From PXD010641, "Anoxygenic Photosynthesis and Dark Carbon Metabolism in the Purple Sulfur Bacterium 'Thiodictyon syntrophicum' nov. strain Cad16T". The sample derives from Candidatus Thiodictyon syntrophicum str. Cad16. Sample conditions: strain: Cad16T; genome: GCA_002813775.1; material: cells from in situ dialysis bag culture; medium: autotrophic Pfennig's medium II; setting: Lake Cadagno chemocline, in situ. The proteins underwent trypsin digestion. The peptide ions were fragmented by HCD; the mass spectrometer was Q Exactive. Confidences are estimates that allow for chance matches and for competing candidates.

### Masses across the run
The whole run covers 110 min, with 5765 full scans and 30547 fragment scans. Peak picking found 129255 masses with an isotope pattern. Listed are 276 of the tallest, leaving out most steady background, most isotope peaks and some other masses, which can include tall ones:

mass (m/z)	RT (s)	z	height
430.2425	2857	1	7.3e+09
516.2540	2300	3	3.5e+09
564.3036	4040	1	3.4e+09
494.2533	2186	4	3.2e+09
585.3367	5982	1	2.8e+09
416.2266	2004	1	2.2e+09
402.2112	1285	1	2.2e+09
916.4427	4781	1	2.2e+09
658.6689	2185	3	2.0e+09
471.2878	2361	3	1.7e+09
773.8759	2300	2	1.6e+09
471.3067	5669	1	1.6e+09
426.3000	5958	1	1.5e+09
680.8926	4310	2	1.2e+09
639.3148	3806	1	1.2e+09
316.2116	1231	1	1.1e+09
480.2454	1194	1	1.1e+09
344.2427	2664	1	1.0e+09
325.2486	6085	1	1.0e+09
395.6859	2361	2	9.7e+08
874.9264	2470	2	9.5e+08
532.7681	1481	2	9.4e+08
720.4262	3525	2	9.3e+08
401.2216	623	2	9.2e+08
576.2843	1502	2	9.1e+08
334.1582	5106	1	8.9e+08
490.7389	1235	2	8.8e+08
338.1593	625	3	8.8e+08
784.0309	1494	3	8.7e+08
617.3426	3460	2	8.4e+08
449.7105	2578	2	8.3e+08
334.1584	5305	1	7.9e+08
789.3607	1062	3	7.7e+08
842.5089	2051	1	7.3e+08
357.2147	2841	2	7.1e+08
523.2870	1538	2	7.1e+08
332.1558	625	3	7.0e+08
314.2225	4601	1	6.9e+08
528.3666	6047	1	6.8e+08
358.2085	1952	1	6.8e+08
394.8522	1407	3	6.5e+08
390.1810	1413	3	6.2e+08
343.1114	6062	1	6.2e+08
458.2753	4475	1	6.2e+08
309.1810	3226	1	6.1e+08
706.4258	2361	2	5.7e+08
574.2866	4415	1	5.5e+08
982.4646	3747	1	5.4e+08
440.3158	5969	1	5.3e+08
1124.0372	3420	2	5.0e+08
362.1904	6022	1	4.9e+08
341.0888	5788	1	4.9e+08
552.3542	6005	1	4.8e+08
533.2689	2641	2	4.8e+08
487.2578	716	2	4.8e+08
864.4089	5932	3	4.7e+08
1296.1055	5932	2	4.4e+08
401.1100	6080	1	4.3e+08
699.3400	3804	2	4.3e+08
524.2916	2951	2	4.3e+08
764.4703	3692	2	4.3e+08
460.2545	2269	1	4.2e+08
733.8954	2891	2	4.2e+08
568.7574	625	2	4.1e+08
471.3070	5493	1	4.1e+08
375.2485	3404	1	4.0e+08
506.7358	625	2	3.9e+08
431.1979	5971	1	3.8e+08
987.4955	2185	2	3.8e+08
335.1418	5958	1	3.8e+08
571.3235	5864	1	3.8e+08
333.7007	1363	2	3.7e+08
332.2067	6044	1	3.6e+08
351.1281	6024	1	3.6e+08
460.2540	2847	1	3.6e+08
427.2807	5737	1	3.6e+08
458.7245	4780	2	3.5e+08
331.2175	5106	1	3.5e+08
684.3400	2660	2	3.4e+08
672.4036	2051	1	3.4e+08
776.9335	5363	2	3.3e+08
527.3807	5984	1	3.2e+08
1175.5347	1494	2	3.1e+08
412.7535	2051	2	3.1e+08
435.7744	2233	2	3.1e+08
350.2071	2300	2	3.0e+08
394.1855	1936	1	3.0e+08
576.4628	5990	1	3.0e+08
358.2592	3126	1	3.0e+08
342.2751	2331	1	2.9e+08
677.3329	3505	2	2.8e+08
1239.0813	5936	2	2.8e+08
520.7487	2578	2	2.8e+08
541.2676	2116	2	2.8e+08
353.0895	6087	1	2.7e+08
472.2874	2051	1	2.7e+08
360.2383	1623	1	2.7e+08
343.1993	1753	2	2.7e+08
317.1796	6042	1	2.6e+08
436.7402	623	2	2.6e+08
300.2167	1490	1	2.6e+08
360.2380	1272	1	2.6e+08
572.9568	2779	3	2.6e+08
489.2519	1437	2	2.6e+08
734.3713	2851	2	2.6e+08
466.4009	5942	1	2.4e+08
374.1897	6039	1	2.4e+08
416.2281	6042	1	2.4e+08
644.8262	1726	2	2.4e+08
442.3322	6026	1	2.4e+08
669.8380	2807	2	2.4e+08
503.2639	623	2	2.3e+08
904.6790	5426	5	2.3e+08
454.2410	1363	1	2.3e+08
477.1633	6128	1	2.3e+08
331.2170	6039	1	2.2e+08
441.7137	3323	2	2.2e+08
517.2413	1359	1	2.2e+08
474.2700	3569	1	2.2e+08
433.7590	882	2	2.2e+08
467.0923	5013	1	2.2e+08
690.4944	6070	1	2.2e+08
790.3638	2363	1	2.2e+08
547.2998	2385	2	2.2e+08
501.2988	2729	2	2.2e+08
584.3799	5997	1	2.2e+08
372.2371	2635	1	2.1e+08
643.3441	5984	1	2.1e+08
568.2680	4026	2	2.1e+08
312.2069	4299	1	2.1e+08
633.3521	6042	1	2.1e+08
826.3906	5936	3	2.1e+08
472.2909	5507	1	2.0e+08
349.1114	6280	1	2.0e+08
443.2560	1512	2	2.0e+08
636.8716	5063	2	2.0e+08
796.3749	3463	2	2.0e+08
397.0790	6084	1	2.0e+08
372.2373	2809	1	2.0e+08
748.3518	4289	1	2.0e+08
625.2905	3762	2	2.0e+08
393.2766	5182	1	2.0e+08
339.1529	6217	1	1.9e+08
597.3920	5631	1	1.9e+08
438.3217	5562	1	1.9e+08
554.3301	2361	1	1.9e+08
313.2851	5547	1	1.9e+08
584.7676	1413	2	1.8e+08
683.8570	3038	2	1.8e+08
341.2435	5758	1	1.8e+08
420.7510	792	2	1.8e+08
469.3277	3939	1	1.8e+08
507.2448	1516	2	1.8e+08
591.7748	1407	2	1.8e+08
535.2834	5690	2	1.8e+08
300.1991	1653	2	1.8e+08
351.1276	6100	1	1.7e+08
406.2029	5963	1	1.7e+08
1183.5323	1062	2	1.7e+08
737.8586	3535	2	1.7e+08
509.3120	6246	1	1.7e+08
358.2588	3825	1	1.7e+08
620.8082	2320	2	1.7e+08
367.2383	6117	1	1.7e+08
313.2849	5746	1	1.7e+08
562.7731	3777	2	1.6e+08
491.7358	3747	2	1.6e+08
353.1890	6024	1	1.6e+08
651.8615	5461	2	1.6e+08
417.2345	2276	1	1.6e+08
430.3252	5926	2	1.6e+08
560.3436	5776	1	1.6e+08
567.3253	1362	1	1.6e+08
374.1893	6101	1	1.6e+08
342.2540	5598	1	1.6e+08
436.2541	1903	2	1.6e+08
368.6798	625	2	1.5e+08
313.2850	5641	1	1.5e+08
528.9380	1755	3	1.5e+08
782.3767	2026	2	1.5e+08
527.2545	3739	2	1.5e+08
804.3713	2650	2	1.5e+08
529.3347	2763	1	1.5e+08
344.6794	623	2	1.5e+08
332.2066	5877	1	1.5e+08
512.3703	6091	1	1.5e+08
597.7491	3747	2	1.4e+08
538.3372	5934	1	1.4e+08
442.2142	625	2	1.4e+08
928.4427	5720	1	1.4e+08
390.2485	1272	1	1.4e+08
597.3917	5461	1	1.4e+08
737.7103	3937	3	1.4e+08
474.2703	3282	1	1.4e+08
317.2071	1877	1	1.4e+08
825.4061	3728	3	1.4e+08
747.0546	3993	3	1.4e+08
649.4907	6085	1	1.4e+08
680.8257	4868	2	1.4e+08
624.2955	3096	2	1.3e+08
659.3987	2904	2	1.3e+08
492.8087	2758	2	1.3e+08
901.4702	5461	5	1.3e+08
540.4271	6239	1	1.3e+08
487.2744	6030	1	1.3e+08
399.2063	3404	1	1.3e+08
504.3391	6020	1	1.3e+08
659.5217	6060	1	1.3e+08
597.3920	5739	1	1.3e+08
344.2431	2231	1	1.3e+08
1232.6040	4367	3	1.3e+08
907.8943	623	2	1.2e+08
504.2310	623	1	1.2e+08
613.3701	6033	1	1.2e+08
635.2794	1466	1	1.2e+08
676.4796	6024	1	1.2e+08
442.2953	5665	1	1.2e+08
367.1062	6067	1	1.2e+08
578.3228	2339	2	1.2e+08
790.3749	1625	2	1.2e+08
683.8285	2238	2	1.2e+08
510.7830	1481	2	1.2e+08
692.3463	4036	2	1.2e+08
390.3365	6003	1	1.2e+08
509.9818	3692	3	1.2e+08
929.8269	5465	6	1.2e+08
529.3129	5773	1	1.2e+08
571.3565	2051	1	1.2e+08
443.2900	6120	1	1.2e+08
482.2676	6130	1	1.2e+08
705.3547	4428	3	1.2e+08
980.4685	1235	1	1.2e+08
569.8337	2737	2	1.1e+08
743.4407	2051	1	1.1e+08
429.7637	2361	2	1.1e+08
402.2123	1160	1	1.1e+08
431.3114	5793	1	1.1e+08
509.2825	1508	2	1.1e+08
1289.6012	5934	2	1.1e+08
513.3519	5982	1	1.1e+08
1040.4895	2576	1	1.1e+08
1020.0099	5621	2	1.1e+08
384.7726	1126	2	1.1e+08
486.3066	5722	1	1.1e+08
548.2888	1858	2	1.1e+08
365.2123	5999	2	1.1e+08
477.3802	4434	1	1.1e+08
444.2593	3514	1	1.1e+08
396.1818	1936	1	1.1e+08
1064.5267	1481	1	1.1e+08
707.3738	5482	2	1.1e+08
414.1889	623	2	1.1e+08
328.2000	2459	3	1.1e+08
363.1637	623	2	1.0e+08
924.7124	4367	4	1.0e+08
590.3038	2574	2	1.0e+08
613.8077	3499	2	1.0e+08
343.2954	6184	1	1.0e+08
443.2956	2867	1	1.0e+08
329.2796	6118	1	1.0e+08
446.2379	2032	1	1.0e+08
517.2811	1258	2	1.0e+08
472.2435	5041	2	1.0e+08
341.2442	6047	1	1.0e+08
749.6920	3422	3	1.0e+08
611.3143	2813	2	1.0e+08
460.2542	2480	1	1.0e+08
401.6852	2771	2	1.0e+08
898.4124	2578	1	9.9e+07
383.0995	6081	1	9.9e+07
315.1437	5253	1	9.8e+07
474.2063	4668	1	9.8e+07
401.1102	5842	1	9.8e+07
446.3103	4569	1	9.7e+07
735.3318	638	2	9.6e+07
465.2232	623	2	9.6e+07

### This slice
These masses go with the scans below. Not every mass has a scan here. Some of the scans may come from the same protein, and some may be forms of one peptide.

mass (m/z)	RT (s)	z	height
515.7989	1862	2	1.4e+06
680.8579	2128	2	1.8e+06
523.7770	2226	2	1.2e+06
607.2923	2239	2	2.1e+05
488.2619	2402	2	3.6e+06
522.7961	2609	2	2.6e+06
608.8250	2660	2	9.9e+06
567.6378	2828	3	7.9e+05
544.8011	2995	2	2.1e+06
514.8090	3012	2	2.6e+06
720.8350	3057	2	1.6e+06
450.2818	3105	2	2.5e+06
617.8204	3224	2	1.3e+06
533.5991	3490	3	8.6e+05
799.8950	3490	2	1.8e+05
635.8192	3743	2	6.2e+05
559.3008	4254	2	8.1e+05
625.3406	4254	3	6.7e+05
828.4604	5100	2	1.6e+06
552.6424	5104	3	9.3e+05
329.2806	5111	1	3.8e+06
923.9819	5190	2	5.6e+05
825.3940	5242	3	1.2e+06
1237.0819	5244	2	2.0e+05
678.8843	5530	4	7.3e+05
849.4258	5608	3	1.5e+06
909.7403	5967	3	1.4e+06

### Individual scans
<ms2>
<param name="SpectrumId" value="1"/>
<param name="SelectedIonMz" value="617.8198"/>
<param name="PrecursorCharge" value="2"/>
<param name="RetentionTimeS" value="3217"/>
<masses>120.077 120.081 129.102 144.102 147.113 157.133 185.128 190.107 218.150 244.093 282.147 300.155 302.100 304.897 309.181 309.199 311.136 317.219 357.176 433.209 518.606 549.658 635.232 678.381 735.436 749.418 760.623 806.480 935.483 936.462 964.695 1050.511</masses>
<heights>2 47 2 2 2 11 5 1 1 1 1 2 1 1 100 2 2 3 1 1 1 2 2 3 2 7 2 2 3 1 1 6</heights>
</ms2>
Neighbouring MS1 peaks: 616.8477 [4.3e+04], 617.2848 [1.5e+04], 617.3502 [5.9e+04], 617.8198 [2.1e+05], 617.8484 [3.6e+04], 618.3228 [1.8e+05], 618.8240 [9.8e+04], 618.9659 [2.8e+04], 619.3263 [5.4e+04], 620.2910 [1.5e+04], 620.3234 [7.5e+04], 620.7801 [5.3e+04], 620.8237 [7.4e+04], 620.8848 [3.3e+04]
Likeliest peptide: LADGEAFDVVAK (prob. 0.99)
From: Periplasmic chaperone PpiD (THSYN_17745, A0A2K8UAK7, Candidatus Thiodictyon)
Labelled peaks: 147.113 (y1); 218.150 (y2); 317.219 (y3); 678.381 (y6); 749.418 (y7); 935.483 (y9); 1050.511 (y10); 185.128 (b2); 300.155 (b3); 357.176 (b4); 129.102 (y1-H2O); 282.147 (b3-H2O); 157.133 (a2); 244.093 (int. ADG); 302.100 (int. DGE); 433.209 (int. AFDV); 120.081 (immonium F)

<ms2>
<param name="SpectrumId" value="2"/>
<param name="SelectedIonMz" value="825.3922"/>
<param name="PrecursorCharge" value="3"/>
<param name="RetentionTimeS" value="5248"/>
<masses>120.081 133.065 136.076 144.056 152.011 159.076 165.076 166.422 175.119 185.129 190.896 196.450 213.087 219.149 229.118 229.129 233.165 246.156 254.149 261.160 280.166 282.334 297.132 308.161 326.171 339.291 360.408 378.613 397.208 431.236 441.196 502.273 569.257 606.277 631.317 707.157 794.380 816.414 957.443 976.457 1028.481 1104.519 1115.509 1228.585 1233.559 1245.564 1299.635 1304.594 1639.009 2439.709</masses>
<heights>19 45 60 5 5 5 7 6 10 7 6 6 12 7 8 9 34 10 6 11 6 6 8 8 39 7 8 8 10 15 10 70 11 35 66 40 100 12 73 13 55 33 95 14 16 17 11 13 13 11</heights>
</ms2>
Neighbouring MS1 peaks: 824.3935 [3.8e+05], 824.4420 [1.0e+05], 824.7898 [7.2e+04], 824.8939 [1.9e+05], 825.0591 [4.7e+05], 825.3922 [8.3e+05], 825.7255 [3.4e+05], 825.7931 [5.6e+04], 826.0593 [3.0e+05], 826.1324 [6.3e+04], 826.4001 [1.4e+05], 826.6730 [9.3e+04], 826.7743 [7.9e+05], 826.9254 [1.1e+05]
Likeliest peptide: FLTDEPIDDQAISAYYEANAAR at M+1 (prob. 0.99)
From: Periplasmic chaperone PpiD (THSYN_17745, A0A2K8UAK7, Candidatus Thiodictyon)
Labelled peaks: 175.119 (y1); 246.156 (y2); 431.236 (y4); 502.273 (y5); 631.317 (y6); 794.380 (y7); 957.443 (y8); 1028.481 (y9); 1115.509 (y10); 1299.635 (y12); 261.160 (b2); 606.277 (b5); 816.414 (b7); 1245.564 (b11); 229.129 (y2-NH3); 233.165 (a2); 159.076 (int. SA); 185.129 (int. AI); 229.118 (int. ID); 326.171 (int. PID); 441.196 (int. PIDD); 569.257 (int. PIDDQ); 120.081 (immonium F); 136.076 (immonium Y)

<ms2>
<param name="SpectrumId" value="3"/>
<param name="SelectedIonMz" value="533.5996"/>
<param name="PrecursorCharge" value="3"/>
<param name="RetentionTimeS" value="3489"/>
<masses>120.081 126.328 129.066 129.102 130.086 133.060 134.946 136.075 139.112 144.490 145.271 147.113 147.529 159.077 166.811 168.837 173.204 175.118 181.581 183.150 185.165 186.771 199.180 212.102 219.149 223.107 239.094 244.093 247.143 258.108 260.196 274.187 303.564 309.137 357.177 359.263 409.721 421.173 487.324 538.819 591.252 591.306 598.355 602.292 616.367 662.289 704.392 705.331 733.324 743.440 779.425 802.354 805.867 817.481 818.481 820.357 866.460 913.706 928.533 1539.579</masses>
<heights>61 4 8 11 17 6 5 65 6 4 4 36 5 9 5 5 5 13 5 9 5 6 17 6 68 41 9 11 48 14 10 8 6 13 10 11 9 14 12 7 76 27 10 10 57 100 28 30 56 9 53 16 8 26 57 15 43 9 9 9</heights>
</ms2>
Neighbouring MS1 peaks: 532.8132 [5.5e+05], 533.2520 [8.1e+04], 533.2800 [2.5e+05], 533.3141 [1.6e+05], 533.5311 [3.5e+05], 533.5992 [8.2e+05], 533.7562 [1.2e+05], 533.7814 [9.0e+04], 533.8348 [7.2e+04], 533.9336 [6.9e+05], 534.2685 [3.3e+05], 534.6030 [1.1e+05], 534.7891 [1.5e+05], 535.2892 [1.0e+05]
Likeliest peptide: DGRFDAASYEQVLK (prob. 0.99)
From: Periplasmic chaperone PpiD (THSYN_17745, A0A2K8UAK7, Candidatus Thiodictyon)
Labelled peaks: 147.113 (y1); 260.196 (y2); 359.263 (y3); 487.324 (y4); 616.367 (y5); 779.425 (y6); 866.460 (y7); 591.252 (b5); 662.289 (b6); 733.324 (b7); 820.357 (b8); 129.102 (y1-H2O); 130.086 (y1-NH3); 598.355 (y5-H2O); 802.354 (b8-H2O); 705.331 (a7); 159.077 (int. AS); 258.108 (int. EQ); 357.177 (int. EQV); 421.173 (int. YEQ); 120.081 (immonium F); 136.075 (immonium Y)

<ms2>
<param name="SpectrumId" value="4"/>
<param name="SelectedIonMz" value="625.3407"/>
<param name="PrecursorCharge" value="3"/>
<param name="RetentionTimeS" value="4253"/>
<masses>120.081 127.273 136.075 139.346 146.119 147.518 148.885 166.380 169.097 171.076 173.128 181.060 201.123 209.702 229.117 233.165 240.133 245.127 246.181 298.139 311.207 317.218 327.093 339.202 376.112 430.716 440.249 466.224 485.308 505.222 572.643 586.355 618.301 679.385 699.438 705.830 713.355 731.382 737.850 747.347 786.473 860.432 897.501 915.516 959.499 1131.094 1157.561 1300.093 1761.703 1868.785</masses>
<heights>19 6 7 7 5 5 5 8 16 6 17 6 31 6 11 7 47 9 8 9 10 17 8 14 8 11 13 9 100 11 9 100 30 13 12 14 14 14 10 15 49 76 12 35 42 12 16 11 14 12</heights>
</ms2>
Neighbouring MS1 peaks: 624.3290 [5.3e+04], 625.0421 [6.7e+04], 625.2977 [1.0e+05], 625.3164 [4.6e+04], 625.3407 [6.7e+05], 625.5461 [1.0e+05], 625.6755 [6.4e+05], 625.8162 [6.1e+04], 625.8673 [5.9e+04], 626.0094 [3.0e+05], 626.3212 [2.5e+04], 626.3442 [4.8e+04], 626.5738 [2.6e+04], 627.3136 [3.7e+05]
Likeliest peptide: FGYHLIEVESITPAAVK (prob. 0.99)
From: Periplasmic chaperone PpiD (THSYN_17745, A0A2K8UAK7, Candidatus Thiodictyon)
Labelled peaks: 246.181 (y2); 317.218 (y3); 485.308 (y5); 586.355 (y6); 699.438 (y7); 786.473 (y8); 915.516 (y9); 505.222 (b4); 618.301 (b5); 731.382 (b6); 860.432 (b7); 430.716 (b7(2+)); 959.499 (b8); 897.501 (y9-H2O); 1157.561 (b10-H2O); 169.097 (int. PA); 173.128 (int. SI-CO); 201.123 (int. SI); 229.117 (int. EV); 240.133 (int. PAA); 339.202 (int. PAAV); 120.081 (immonium F); 136.075 (immonium Y)

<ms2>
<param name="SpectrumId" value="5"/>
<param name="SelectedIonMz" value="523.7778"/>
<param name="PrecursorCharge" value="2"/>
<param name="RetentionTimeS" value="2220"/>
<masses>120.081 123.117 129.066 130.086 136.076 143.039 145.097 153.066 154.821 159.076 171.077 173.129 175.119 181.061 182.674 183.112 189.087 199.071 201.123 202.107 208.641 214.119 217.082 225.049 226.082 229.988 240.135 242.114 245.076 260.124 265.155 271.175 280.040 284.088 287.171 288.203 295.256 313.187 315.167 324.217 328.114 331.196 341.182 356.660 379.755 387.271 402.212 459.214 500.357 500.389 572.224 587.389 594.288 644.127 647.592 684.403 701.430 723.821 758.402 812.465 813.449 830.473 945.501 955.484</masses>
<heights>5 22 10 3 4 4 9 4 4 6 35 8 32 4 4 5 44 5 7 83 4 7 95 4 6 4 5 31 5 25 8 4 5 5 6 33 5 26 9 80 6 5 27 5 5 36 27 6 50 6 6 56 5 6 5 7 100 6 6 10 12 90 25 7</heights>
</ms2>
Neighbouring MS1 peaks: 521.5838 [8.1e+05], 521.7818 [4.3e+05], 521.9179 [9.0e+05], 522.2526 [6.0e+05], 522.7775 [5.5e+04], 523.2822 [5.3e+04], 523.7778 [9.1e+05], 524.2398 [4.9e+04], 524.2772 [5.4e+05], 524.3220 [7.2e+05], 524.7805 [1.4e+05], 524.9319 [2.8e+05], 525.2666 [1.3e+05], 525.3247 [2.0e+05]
Likeliest peptide: TDENSLVLR (prob. 0.99)
From: Enoyl-CoA hydratase domain-containing protein 3, mitochondrial (THSYN_05045, A0A2K8U5R8, Candidatus Thiodictyon)
Labelled peaks: 175.119 (y1); 288.203 (y2); 387.271 (y3); 500.357 (y4); 587.389 (y5); 701.430 (y6); 830.473 (y7); 945.501 (y8); 217.082 (b2); 271.175 (y2-NH3); 684.403 (y6-NH3); 812.465 (y7-H2O); 813.449 (y7-NH3); 199.071 (b2-H2O); 328.114 (b3-H2O); 189.087 (a2); 173.129 (int. SL-CO); 183.112 (int. SL-H2O); 201.123 (int. SL); 245.076 (int. DE); 315.167 (int. NSL)

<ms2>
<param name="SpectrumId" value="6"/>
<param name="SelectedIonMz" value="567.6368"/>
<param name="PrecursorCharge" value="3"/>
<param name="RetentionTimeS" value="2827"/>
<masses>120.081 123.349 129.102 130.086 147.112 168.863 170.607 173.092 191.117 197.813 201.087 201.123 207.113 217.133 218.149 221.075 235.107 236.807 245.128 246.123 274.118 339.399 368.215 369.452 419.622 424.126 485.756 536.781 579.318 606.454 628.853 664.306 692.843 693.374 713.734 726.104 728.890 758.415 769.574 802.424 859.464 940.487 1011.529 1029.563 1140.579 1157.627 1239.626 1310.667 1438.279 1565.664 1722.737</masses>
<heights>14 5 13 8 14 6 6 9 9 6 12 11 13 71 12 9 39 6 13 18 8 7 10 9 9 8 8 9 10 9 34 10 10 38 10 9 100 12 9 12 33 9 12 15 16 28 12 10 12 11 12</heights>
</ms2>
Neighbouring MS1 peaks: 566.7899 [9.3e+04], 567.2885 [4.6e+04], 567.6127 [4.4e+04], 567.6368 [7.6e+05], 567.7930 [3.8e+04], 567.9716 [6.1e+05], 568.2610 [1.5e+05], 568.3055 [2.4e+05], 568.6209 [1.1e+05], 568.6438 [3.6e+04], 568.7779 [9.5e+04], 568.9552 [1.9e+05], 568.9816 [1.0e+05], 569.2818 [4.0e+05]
Likeliest peptide: PFAEVQEQLRGEVAK (prob. 0.99)
From: Periplasmic chaperone PpiD (THSYN_17745, A0A2K8UAK7, Candidatus Thiodictyon)
Labelled peaks: 147.112 (y1); 218.149 (y2); 1029.563 (y9); 1157.627 (y10); 579.318 (y10(2+)); 628.853 (y11(2+)); 693.374 (y12(2+)); 728.890 (y13(2+)); 802.424 (y14(2+)); 245.128 (b2); 692.843 (b12(2+)); 129.102 (y1-H2O); 130.086 (y1-NH3); 201.123 (y2-NH3); 217.133 (a2); 173.092 (int. AE-CO); 201.087 (int. AE); 120.081 (immonium F)

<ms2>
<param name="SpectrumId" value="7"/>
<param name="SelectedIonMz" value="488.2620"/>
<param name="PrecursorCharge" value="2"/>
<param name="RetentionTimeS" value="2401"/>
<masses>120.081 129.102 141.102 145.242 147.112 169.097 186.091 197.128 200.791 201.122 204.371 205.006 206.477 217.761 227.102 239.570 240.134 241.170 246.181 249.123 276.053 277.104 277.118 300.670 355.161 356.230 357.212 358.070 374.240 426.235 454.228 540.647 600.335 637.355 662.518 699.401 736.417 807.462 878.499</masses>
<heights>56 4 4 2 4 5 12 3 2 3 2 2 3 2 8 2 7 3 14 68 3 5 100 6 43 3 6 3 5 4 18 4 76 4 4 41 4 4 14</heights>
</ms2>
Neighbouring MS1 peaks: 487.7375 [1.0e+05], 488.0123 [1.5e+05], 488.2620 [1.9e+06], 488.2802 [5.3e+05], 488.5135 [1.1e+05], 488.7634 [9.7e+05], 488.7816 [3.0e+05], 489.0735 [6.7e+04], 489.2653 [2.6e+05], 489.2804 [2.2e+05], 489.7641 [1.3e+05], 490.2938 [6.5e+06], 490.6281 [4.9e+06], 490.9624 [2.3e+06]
Likeliest peptide: FEVPEQVK (prob. 0.99)
From: Periplasmic chaperone PpiD (THSYN_17745, A0A2K8UAK7, Candidatus Thiodictyon)
Labelled peaks: 147.112 (y1); 246.181 (y2); 374.240 (y3); 600.335 (y5); 300.670 (y5(2+)); 699.401 (y6); 277.118 (b2); 129.102 (y1-H2O); 356.230 (y3-H2O); 357.212 (y3-NH3); 249.123 (a2); 197.128 (int. VP); 227.102 (int. PE); 355.161 (int. PEQ); 454.228 (int. VPEQ); 120.081 (immonium F)

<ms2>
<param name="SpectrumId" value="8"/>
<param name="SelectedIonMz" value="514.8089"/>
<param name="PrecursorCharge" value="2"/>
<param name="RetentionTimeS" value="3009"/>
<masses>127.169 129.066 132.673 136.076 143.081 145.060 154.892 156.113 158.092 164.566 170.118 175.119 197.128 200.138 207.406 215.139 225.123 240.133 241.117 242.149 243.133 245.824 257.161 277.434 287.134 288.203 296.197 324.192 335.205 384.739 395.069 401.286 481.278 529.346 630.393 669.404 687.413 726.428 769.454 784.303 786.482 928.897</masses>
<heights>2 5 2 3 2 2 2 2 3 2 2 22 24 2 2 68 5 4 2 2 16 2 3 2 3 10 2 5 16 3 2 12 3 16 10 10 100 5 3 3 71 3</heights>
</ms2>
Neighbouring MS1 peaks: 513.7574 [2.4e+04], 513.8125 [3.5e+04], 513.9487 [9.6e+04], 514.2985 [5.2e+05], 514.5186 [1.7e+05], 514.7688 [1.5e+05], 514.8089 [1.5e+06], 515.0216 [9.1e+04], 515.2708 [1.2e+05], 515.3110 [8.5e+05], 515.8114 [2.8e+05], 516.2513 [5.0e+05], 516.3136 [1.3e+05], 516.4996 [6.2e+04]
Likeliest peptide: EIVGTQLIR (prob. 0.99)
From: Periplasmic chaperone PpiD (THSYN_17745, A0A2K8UAK7, Candidatus Thiodictyon)
Labelled peaks: 175.119 (y1); 288.203 (y2); 401.286 (y3); 529.346 (y4); 630.393 (y5); 687.413 (y6); 786.482 (y7); 243.133 (b2); 158.092 (y1-NH3); 669.404 (y6-H2O); 335.205 (y6-H2O(2+)); 769.454 (y7-NH3); 384.739 (y7-H2O(2+)); 225.123 (b2-H2O); 324.192 (b3-H2O); 215.139 (a2); 242.149 (int. QL); 287.134 (int. GTQ)

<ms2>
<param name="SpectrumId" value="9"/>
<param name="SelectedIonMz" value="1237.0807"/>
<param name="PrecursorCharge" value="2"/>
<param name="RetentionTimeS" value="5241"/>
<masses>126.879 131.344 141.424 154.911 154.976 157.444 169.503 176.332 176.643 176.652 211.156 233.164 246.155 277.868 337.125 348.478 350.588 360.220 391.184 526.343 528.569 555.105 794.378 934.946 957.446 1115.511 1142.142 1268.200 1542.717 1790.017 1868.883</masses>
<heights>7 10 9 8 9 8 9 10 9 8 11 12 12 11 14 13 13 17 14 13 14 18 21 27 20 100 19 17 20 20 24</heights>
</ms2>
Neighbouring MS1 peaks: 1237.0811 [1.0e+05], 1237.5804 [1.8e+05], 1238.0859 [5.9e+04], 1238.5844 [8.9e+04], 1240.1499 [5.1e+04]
Likeliest peptide: FLTDEPIDDQAISAYYEANAAR (prob. 0.60)
From: Periplasmic chaperone PpiD (THSYN_17745, A0A2K8UAK7, Candidatus Thiodictyon), if the peptide is right
Labelled peaks: 246.155 (y2); 794.378 (y7); 957.446 (y8); 1115.511 (y10); 1542.717 (y14); 233.164 (a2)

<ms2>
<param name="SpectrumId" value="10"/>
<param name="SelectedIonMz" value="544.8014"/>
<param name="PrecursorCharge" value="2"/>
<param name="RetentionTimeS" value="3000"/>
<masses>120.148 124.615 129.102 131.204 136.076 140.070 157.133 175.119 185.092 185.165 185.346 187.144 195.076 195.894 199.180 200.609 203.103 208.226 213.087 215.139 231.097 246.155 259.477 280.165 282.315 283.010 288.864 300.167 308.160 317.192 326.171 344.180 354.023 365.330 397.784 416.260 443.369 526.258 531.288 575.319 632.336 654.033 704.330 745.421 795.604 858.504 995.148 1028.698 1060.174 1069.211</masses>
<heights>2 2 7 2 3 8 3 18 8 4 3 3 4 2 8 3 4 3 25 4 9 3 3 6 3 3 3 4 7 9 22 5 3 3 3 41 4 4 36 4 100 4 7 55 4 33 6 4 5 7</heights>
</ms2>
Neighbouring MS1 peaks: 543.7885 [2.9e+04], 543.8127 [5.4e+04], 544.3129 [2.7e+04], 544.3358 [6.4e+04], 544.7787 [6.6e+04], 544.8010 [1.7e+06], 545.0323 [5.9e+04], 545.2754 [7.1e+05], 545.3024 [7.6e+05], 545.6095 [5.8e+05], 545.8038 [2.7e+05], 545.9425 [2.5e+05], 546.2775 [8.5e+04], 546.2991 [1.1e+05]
Likeliest peptide: ETLLTDVAAR (prob. 0.99)
From: Periplasmic chaperone PpiD (THSYN_17745, A0A2K8UAK7, Candidatus Thiodictyon)
Labelled peaks: 175.119 (y1); 246.155 (y2); 317.192 (y3); 416.260 (y4); 531.288 (y5); 632.336 (y6); 745.421 (y7); 858.504 (y8); 231.097 (b2); 344.180 (b3); 300.167 (y3-NH3); 308.160 (y6-NH3(2+)); 213.087 (b2-H2O); 326.171 (b3-H2O); 203.103 (a2); 187.144 (int. TL-CO); 215.139 (int. TL)

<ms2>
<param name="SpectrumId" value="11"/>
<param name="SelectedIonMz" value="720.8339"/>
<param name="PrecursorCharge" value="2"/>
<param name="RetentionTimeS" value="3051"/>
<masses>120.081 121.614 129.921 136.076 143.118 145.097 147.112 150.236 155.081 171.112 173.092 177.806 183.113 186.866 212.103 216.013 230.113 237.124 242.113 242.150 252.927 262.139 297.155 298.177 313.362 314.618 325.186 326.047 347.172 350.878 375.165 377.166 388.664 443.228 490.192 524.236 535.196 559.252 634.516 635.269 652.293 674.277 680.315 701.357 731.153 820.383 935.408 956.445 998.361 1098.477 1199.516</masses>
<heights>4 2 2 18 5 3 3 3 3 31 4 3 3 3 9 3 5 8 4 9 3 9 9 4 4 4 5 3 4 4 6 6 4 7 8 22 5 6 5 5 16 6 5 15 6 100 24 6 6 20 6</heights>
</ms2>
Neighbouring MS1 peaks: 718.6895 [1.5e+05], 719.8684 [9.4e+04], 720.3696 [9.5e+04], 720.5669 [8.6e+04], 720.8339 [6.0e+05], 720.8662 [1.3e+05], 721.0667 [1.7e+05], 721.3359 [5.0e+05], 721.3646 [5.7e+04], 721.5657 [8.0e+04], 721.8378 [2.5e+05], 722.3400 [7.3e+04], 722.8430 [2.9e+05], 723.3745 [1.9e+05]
Likeliest peptide: LGATYDPAQFDDK (prob. 0.99)
From: Periplasmic chaperone PpiD (THSYN_17745, A0A2K8UAK7, Candidatus Thiodictyon)
Labelled peaks: 147.112 (y1); 262.139 (y2); 377.166 (y3); 524.236 (y4); 652.293 (y5); 820.383 (y7); 935.408 (y8); 1098.477 (y9); 1199.516 (y10); 171.112 (b2); 242.150 (b3); 635.269 (y5-NH3); 325.186 (b4-H2O); 143.118 (a2); 145.097 (int. AT-CO); 155.081 (int. AT-H2O); 173.092 (int. AT); 212.103 (int. GAT-H2O); 230.113 (int. GAT); 297.155 (int. PAQ); 347.172 (int. AQF); 559.252 (int. PAQFD); 674.277 (int. PAQFDD); 120.081 (immonium F); 136.076 (immonium Y)

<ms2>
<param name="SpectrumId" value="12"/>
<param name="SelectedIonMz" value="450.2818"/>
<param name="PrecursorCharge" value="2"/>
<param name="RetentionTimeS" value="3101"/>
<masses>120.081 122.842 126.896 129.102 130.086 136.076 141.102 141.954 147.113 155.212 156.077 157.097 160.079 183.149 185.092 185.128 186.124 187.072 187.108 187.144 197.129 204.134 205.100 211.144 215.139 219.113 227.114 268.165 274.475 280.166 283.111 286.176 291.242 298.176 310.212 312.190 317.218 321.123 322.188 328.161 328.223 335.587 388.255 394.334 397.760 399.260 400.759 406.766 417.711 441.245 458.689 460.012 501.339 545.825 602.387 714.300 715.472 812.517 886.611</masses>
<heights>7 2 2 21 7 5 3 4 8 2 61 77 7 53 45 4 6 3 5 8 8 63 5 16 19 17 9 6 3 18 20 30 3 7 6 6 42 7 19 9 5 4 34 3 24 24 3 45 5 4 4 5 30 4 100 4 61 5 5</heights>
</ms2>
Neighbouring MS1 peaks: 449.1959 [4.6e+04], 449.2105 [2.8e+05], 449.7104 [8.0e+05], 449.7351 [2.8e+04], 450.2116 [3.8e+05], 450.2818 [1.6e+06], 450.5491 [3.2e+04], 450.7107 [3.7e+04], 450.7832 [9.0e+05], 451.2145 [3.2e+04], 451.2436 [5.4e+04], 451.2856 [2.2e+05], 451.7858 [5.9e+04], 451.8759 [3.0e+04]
Likeliest peptide: SPLTLAIGK (prob. 0.99)
From: Enoyl-CoA hydratase domain-containing protein 3, mitochondrial (THSYN_05045, A0A2K8U5R8, Candidatus Thiodictyon)
Labelled peaks: 147.113 (y1); 204.134 (y2); 317.218 (y3); 388.255 (y4); 501.339 (y5); 602.387 (y6); 715.472 (y7); 812.517 (y8); 406.766 (y8(2+)); 185.092 (b2); 298.176 (b3); 129.102 (y1-H2O); 130.086 (y1-NH3); 186.124 (y2-H2O); 187.108 (y2-NH3); 397.760 (y8-H2O(2+)); 280.166 (b3-H2O); 157.097 (a2); 183.149 (int. PL-CO); 185.128 (int. LA); 187.144 (int. LT-CO); 197.129 (int. LT-H2O); 211.144 (int. PL); 215.139 (int. LT); 268.165 (int. TLA-H2O); 286.176 (int. TLA); 310.212 (int. LTL-H2O); 312.190 (int. PLT); 328.223 (int. LTL); 399.260 (int. LTLA)

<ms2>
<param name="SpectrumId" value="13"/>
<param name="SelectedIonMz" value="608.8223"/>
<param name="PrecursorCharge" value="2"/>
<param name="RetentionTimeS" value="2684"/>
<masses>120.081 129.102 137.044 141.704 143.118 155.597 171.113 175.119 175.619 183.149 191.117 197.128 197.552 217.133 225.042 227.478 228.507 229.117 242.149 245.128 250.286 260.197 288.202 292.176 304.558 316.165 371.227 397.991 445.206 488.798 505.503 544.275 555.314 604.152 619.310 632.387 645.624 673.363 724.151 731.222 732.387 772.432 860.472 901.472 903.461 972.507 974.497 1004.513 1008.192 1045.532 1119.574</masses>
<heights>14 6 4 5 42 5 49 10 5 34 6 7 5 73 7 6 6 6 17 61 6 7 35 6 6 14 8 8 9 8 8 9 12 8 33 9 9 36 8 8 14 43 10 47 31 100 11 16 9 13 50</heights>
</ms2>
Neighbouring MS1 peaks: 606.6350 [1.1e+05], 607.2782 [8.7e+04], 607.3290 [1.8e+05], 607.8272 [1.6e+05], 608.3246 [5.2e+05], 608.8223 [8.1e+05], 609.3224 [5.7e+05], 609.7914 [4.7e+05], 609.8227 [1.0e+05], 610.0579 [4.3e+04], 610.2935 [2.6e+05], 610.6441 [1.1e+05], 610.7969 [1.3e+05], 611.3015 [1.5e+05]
Likeliest peptide: PFAEVQEQLR (prob. 0.99)
From: Periplasmic chaperone PpiD (THSYN_17745, A0A2K8UAK7, Candidatus Thiodictyon)
Labelled peaks: 175.119 (y1); 288.202 (y2); 673.363 (y5); 772.432 (y6); 901.472 (y7); 972.507 (y8); 1119.574 (y9); 245.128 (b2); 316.165 (b3); 445.206 (b4); 544.275 (b5); 217.133 (a2); 229.117 (int. EV); 242.149 (int. QL); 120.081 (immonium F)

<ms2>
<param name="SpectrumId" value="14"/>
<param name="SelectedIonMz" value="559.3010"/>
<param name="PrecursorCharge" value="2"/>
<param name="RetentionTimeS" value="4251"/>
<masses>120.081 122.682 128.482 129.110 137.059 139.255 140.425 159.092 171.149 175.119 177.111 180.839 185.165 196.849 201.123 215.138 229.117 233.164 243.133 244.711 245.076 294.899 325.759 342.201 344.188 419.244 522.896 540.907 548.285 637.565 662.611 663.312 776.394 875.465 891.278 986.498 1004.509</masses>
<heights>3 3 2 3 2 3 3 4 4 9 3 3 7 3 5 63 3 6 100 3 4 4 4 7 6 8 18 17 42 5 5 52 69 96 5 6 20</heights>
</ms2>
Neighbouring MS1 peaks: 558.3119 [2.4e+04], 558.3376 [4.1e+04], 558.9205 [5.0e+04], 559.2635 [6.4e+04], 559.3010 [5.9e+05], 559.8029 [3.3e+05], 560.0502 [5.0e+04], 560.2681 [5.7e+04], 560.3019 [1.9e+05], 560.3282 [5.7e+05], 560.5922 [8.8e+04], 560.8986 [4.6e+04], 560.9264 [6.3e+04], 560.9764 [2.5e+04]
Likeliest peptide: LEVLDEMIR (prob. 0.99)
From: Periplasmic chaperone PpiD (THSYN_17745, A0A2K8UAK7, Candidatus Thiodictyon)
Labelled peaks: 175.119 (y1); 419.244 (y3); 548.285 (y4); 663.312 (y5); 776.394 (y6); 875.465 (y7); 1004.509 (y8); 243.133 (b2); 342.201 (b3); 986.498 (y8-H2O); 215.138 (a2); 201.123 (int. EV-CO); 229.117 (int. EV); 245.076 (int. DE)

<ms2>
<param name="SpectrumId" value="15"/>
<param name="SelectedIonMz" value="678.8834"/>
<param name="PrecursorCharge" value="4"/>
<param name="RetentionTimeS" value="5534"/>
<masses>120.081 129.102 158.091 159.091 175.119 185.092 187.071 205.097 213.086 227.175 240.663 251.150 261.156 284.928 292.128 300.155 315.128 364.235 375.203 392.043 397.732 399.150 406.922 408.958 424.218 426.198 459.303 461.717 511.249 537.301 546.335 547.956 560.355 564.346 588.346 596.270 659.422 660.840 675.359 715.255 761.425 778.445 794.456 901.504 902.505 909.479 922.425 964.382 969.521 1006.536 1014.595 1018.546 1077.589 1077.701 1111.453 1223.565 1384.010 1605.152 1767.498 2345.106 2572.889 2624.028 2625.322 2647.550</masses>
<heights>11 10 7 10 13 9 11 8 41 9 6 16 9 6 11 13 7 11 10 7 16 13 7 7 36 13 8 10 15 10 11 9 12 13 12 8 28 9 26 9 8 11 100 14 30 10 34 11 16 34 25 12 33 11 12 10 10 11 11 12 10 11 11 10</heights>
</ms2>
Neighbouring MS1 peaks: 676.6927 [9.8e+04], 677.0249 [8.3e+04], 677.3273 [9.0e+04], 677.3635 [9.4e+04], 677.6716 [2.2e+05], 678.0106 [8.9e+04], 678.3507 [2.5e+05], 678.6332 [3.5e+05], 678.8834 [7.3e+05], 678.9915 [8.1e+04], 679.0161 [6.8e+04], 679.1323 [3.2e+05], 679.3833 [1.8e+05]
Likeliest peptide: HILLTVPPDADAAAAAAVLAEIEGVRK at M+1 (prob. 0.90)
From: Periplasmic chaperone PpiD (THSYN_17745, A0A2K8UAK7, Candidatus Thiodictyon)
Labelled peaks: 459.303 (y4); 588.346 (y5); 901.504 (y8); 1014.595 (y9); 969.521 (y20(2+)); 251.150 (b2); 364.235 (b3); 129.102 (y1-H2O); 560.355 (b5-H2O); 659.422 (b6-H2O); 902.505 (y8 13C)

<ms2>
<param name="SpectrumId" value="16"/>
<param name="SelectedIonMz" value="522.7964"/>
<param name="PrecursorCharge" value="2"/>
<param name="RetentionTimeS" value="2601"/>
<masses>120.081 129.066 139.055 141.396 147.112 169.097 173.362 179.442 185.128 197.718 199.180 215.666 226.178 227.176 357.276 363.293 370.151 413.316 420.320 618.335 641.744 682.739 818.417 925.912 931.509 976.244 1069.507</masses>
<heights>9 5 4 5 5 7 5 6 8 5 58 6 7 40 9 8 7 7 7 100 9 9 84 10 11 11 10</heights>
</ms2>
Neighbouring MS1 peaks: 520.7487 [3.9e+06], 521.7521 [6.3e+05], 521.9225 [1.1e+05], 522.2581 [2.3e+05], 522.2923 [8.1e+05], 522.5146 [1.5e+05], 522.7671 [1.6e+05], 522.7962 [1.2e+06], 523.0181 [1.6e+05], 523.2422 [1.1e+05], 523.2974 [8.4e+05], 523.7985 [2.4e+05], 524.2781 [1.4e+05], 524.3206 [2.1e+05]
Likeliest peptide: ILAEPAFQR (prob. 0.55)
From: Periplasmic chaperone PpiD (THSYN_17745, A0A2K8UAK7, Candidatus Thiodictyon), if the peptide is right
Labelled peaks: 618.335 (y5); 818.417 (y7); 931.509 (y8); 227.176 (b2); 199.180 (a2); 169.097 (int. PA); 185.128 (int. LA); 120.081 (immonium F)

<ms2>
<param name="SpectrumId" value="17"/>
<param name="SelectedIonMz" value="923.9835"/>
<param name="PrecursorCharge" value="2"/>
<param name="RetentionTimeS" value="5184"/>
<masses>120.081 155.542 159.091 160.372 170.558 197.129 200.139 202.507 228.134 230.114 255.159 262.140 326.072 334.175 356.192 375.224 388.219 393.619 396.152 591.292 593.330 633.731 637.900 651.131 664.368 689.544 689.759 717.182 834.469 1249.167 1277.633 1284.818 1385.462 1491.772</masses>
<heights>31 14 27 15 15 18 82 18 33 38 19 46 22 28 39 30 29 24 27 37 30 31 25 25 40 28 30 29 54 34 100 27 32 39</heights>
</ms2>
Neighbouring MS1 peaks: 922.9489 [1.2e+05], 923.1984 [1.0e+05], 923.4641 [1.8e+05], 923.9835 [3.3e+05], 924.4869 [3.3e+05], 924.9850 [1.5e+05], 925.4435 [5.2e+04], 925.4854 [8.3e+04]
Likeliest peptide: NLQTLDAQEGIAAFIDK (prob. 0.99)
From: Enoyl-CoA hydratase domain-containing protein 3, mitochondrial (THSYN_05045, A0A2K8U5R8, Candidatus Thiodictyon)
Labelled peaks: 262.140 (y2); 375.224 (y3); 593.330 (y5); 664.368 (y6); 834.469 (y8); 1277.633 (y12); 1491.772 (y14); 228.134 (b2); 356.192 (b3); 200.139 (a2); 230.114 (int. QT); 120.081 (immonium F)

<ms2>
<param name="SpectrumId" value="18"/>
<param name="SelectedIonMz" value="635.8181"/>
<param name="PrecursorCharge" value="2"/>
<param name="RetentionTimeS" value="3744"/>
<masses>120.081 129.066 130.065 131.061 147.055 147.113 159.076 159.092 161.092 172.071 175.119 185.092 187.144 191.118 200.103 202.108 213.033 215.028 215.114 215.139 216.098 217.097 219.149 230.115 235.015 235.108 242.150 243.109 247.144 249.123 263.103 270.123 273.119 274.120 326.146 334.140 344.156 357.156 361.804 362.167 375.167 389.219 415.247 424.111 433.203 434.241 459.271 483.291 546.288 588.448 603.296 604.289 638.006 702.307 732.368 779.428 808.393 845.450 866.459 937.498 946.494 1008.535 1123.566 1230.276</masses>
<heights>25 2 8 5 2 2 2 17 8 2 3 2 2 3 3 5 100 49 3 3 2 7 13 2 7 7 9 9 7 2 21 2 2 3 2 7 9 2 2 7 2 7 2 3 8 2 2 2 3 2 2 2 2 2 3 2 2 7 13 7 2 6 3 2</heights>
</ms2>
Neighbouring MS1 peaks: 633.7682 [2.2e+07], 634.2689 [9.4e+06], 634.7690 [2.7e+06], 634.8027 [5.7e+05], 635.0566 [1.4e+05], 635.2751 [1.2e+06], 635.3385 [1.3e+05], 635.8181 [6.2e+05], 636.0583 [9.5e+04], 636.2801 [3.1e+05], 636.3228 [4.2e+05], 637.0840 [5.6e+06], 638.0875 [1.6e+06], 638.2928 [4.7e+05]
Relative to scan 3, the neutral mass is about 328.16 Da lighter. Recurring here: that scan's y1, y6 and y7. Moved by the same mass: scan 3's b5 to 263.103 (b2 here), b6 to 334.140 (b3 here).
Likeliest peptide: FDAASYEQVLK (prob. 0.99)
From: Periplasmic chaperone PpiD (THSYN_17745, A0A2K8UAK7, Candidatus Thiodictyon)
Labelled peaks: 147.113 (y1); 779.428 (y6); 866.459 (y7); 937.498 (y8); 1008.535 (y9); 1123.566 (y10); 263.103 (b2); 334.140 (b3); 235.108 (a2); 230.115 (int. AAS); 120.081 (immonium F)

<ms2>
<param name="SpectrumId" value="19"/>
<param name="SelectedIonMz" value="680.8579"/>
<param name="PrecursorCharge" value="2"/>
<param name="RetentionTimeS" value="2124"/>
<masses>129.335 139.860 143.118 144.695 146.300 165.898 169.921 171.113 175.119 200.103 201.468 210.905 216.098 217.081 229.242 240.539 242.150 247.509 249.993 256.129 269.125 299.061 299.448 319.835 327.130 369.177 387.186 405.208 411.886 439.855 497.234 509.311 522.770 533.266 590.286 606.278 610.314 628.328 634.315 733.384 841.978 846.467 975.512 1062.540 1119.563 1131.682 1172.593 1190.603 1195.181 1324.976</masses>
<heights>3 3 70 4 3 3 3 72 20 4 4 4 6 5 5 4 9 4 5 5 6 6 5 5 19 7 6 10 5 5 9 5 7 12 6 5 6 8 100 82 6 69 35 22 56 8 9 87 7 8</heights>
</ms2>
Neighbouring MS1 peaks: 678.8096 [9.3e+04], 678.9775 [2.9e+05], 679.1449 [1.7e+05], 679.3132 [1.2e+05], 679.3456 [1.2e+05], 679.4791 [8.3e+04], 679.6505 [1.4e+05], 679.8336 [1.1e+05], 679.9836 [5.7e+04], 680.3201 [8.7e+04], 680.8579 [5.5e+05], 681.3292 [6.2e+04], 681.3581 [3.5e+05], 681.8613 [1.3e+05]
Likeliest peptide: AVAGSELVTQTER (prob. 0.99)
From: Periplasmic chaperone PpiD (THSYN_17745, A0A2K8UAK7, Candidatus Thiodictyon)
Labelled peaks: 175.119 (y1); 405.208 (y3); 533.266 (y4); 634.315 (y5); 733.384 (y6); 846.467 (y7); 975.512 (y8); 1062.540 (y9); 1119.563 (y10); 1190.603 (y11); 171.113 (b2); 242.150 (b3); 628.328 (b7); 522.770 (y9-H2O(2+)); 1172.593 (y11-H2O); 497.234 (b6-H2O); 610.314 (b7-H2O); 143.118 (a2); 216.098 (int. AGS); 217.081 (int. SE); 387.186 (int. GSEL)

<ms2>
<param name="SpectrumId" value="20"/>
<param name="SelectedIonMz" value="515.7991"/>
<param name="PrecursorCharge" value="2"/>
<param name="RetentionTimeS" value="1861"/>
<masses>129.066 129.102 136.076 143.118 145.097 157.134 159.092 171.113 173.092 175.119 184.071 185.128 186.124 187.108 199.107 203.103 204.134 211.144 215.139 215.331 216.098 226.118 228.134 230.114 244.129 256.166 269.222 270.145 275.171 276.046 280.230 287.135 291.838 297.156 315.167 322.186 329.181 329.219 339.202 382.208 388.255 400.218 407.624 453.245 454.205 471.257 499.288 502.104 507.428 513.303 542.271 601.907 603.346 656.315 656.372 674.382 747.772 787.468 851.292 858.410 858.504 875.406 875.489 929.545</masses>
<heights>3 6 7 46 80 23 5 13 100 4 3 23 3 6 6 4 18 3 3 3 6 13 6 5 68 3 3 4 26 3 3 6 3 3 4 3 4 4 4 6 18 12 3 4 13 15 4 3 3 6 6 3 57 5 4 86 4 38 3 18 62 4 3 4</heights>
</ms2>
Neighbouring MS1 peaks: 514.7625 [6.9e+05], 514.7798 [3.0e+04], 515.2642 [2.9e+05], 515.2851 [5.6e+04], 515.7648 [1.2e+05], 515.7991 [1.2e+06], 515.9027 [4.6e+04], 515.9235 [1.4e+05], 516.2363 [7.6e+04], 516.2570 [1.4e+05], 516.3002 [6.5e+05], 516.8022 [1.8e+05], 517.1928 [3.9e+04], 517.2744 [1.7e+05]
Likeliest peptide: TAALASQLAGK (prob. 0.99)
From: Enoyl-CoA hydratase domain-containing protein 3, mitochondrial (THSYN_05045, A0A2K8U5R8, Candidatus Thiodictyon)
Labelled peaks: 204.134 (y2); 275.171 (y3); 388.255 (y4); 603.346 (y6); 674.382 (y7); 787.468 (y8); 858.504 (y9); 929.545 (y10); 173.092 (b2); 244.129 (b3); 129.102 (y1-H2O); 186.124 (y2-H2O); 187.108 (y2-NH3); 499.288 (y5-NH3); 656.372 (y7-H2O); 329.181 (y7-NH3(2+)); 226.118 (b3-H2O); 339.202 (b4-H2O); 145.097 (a2); 129.066 (int. AG); 157.134 (int. AL-CO); 185.128 (int. AL); 216.098 (int. SQ); 256.166 (int. AAL); 287.135 (int. ASQ); 400.218 (int. LASQ)

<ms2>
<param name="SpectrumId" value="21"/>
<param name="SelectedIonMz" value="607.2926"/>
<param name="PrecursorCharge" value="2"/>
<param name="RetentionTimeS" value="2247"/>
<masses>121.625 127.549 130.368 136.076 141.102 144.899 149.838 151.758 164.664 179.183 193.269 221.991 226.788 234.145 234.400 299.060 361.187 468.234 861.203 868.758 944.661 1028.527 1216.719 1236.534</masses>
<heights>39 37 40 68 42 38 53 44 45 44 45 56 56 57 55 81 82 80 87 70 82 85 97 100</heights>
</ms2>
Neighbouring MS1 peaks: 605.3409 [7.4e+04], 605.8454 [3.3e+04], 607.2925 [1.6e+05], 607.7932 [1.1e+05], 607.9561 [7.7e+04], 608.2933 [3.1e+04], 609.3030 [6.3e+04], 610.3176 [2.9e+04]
Likeliest peptide: unassigned

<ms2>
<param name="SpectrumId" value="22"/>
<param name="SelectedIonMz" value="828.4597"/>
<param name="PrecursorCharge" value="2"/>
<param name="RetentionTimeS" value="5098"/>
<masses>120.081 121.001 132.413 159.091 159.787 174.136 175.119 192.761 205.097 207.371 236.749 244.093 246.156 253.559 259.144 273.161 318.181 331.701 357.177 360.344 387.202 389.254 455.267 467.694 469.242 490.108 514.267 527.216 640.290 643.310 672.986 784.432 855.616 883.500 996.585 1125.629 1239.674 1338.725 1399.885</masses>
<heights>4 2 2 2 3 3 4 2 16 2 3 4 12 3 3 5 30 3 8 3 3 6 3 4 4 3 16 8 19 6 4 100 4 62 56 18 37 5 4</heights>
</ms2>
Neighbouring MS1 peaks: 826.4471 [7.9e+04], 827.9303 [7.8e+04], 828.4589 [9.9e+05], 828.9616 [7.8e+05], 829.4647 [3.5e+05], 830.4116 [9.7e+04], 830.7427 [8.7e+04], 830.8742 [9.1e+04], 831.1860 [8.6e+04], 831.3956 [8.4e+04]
Likeliest peptide: FGLVNEIVPAAGLEAR (prob. 0.99)
From: Enoyl-CoA hydratase domain-containing protein 3, mitochondrial (THSYN_05045, A0A2K8U5R8, Candidatus Thiodictyon)
Labelled peaks: 175.119 (y1); 246.156 (y2); 784.432 (y8); 883.500 (y9); 996.585 (y10); 1125.629 (y11); 1239.674 (y12); 205.097 (b2); 318.181 (b3); 514.267 (b5-NH3); 643.310 (b6-NH3); 244.093 (int. NE); 357.177 (int. NEI); 120.081 (immonium F)

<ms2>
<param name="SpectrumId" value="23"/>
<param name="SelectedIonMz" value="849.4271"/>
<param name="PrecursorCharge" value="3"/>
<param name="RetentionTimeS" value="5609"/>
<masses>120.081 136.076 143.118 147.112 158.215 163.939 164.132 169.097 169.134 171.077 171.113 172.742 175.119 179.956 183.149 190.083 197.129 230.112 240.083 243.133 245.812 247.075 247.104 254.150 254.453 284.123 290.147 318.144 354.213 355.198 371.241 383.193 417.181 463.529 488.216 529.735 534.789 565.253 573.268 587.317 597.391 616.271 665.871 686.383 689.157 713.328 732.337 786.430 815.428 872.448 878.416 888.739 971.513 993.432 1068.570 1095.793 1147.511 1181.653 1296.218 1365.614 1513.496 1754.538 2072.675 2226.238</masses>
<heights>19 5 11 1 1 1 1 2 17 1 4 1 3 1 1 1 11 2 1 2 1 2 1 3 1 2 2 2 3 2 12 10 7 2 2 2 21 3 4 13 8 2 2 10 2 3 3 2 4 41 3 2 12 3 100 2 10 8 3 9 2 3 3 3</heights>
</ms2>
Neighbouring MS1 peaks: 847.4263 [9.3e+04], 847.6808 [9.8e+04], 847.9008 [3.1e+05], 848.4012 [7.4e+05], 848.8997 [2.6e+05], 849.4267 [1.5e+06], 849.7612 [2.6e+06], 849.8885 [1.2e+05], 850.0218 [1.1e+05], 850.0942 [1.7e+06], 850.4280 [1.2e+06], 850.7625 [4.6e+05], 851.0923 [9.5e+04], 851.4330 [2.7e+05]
Likeliest peptide: GIMDPAFEQSAFALPVGEVSEPVR (prob. 0.99)
From: Periplasmic chaperone PpiD (THSYN_17745, A0A2K8UAK7, Candidatus Thiodictyon)
Labelled peaks: 175.119 (y1); 371.241 (y3); 587.317 (y5); 686.383 (y6); 815.428 (y7); 872.448 (y8); 971.513 (y9); 1068.570 (y10); 534.789 (y10(2+)); 1181.653 (y11); 171.113 (b2); 417.181 (b4); 732.337 (b7); 1147.511 (b11); 1365.614 (b13); 354.213 (y3-NH3); 143.118 (a2); 169.097 (int. PA); 169.134 (int. PV-CO); 197.129 (int. PV); 247.075 (int. MD); 254.150 (int. PVG); 284.123 (int. DPA); 383.193 (int. PVGE); 573.268 (int. PAFEQ); 120.081 (immonium F)

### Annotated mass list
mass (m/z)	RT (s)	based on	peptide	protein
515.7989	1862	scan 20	TAALASQLAGK	Enoyl-CoA hydratase domain-containing protein 3, mitochondrial (A0A2K8U5R8)
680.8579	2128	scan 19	AVAGSELVTQTER	Periplasmic chaperone PpiD (A0A2K8UAK7)
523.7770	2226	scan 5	TDENSLVLR	Enoyl-CoA hydratase domain-containing protein 3, mitochondrial (A0A2K8U5R8)
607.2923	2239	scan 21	unknown	-
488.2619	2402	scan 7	FEVPEQVK	Periplasmic chaperone PpiD (A0A2K8UAK7)
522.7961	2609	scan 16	ILAEPAFQR (uncertain)	Periplasmic chaperone PpiD (A0A2K8UAK7), if the peptide is right
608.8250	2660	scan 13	PFAEVQEQLR	Periplasmic chaperone PpiD (A0A2K8UAK7)
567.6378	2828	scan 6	PFAEVQEQLRGEVAK	Periplasmic chaperone PpiD (A0A2K8UAK7)
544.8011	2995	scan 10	ETLLTDVAAR	Periplasmic chaperone PpiD (A0A2K8UAK7)
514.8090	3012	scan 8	EIVGTQLIR	Periplasmic chaperone PpiD (A0A2K8UAK7)
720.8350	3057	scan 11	LGATYDPAQFDDK	Periplasmic chaperone PpiD (A0A2K8UAK7)
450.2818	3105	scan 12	SPLTLAIGK	Enoyl-CoA hydratase domain-containing protein 3, mitochondrial (A0A2K8U5R8)
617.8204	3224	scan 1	LADGEAFDVVAK	Periplasmic chaperone PpiD (A0A2K8UAK7)
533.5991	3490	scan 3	DGRFDAASYEQVLK	Periplasmic chaperone PpiD (A0A2K8UAK7)
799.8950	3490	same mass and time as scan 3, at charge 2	DGRFDAASYEQVLK	Periplasmic chaperone PpiD (A0A2K8UAK7)
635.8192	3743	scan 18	FDAASYEQVLK	Periplasmic chaperone PpiD (A0A2K8UAK7)
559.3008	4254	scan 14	LEVLDEMIR	Periplasmic chaperone PpiD (A0A2K8UAK7)
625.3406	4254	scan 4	FGYHLIEVESITPAAVK	Periplasmic chaperone PpiD (A0A2K8UAK7)
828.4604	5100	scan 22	FGLVNEIVPAAGLEAR	Enoyl-CoA hydratase domain-containing protein 3, mitochondrial (A0A2K8U5R8)
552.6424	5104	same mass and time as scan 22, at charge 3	FGLVNEIVPAAGLEAR	Enoyl-CoA hydratase domain-containing protein 3, mitochondrial (A0A2K8U5R8)
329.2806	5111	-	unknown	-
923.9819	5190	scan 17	NLQTLDAQEGIAAFIDK	Enoyl-CoA hydratase domain-containing protein 3, mitochondrial (A0A2K8U5R8)
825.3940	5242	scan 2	FLTDEPIDDQAISAYYEANAAR at M+1	Periplasmic chaperone PpiD (A0A2K8UAK7)
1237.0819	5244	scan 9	FLTDEPIDDQAISAYYEANAAR (uncertain)	Periplasmic chaperone PpiD (A0A2K8UAK7), if the peptide is right
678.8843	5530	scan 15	HILLTVPPDADAAAAAAVLAEIEGVRK at M+1	Periplasmic chaperone PpiD (A0A2K8UAK7)
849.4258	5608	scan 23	GIMDPAFEQSAFALPVGEVSEPVR	Periplasmic chaperone PpiD (A0A2K8UAK7)
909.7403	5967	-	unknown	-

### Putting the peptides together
- Scans 1, 2, 3, 4, 6, 7, 8, 10, 11, 13, 14, 15, 18, 19 and 23: 15 peptides of Periplasmic chaperone PpiD (THSYN_17745, A0A2K8UAK7, Candidatus Thiodictyon). These scans cover residues 70-82, 86-104, 127-140, 156-177, 200-229, 272-298, 300-311, 332-355 and 358-389 of its 639 residues. Scans 9 and 16 may belong here too.
- Scans 5, 12, 17, 20 and 22: 5 peptides of Enoyl-CoA hydratase domain-containing protein 3, mitochondrial (THSYN_05045, A0A2K8U5R8, Candidatus Thiodictyon). These scans cover residues 2-10, 178-213 and 238-254 of its 262 residues.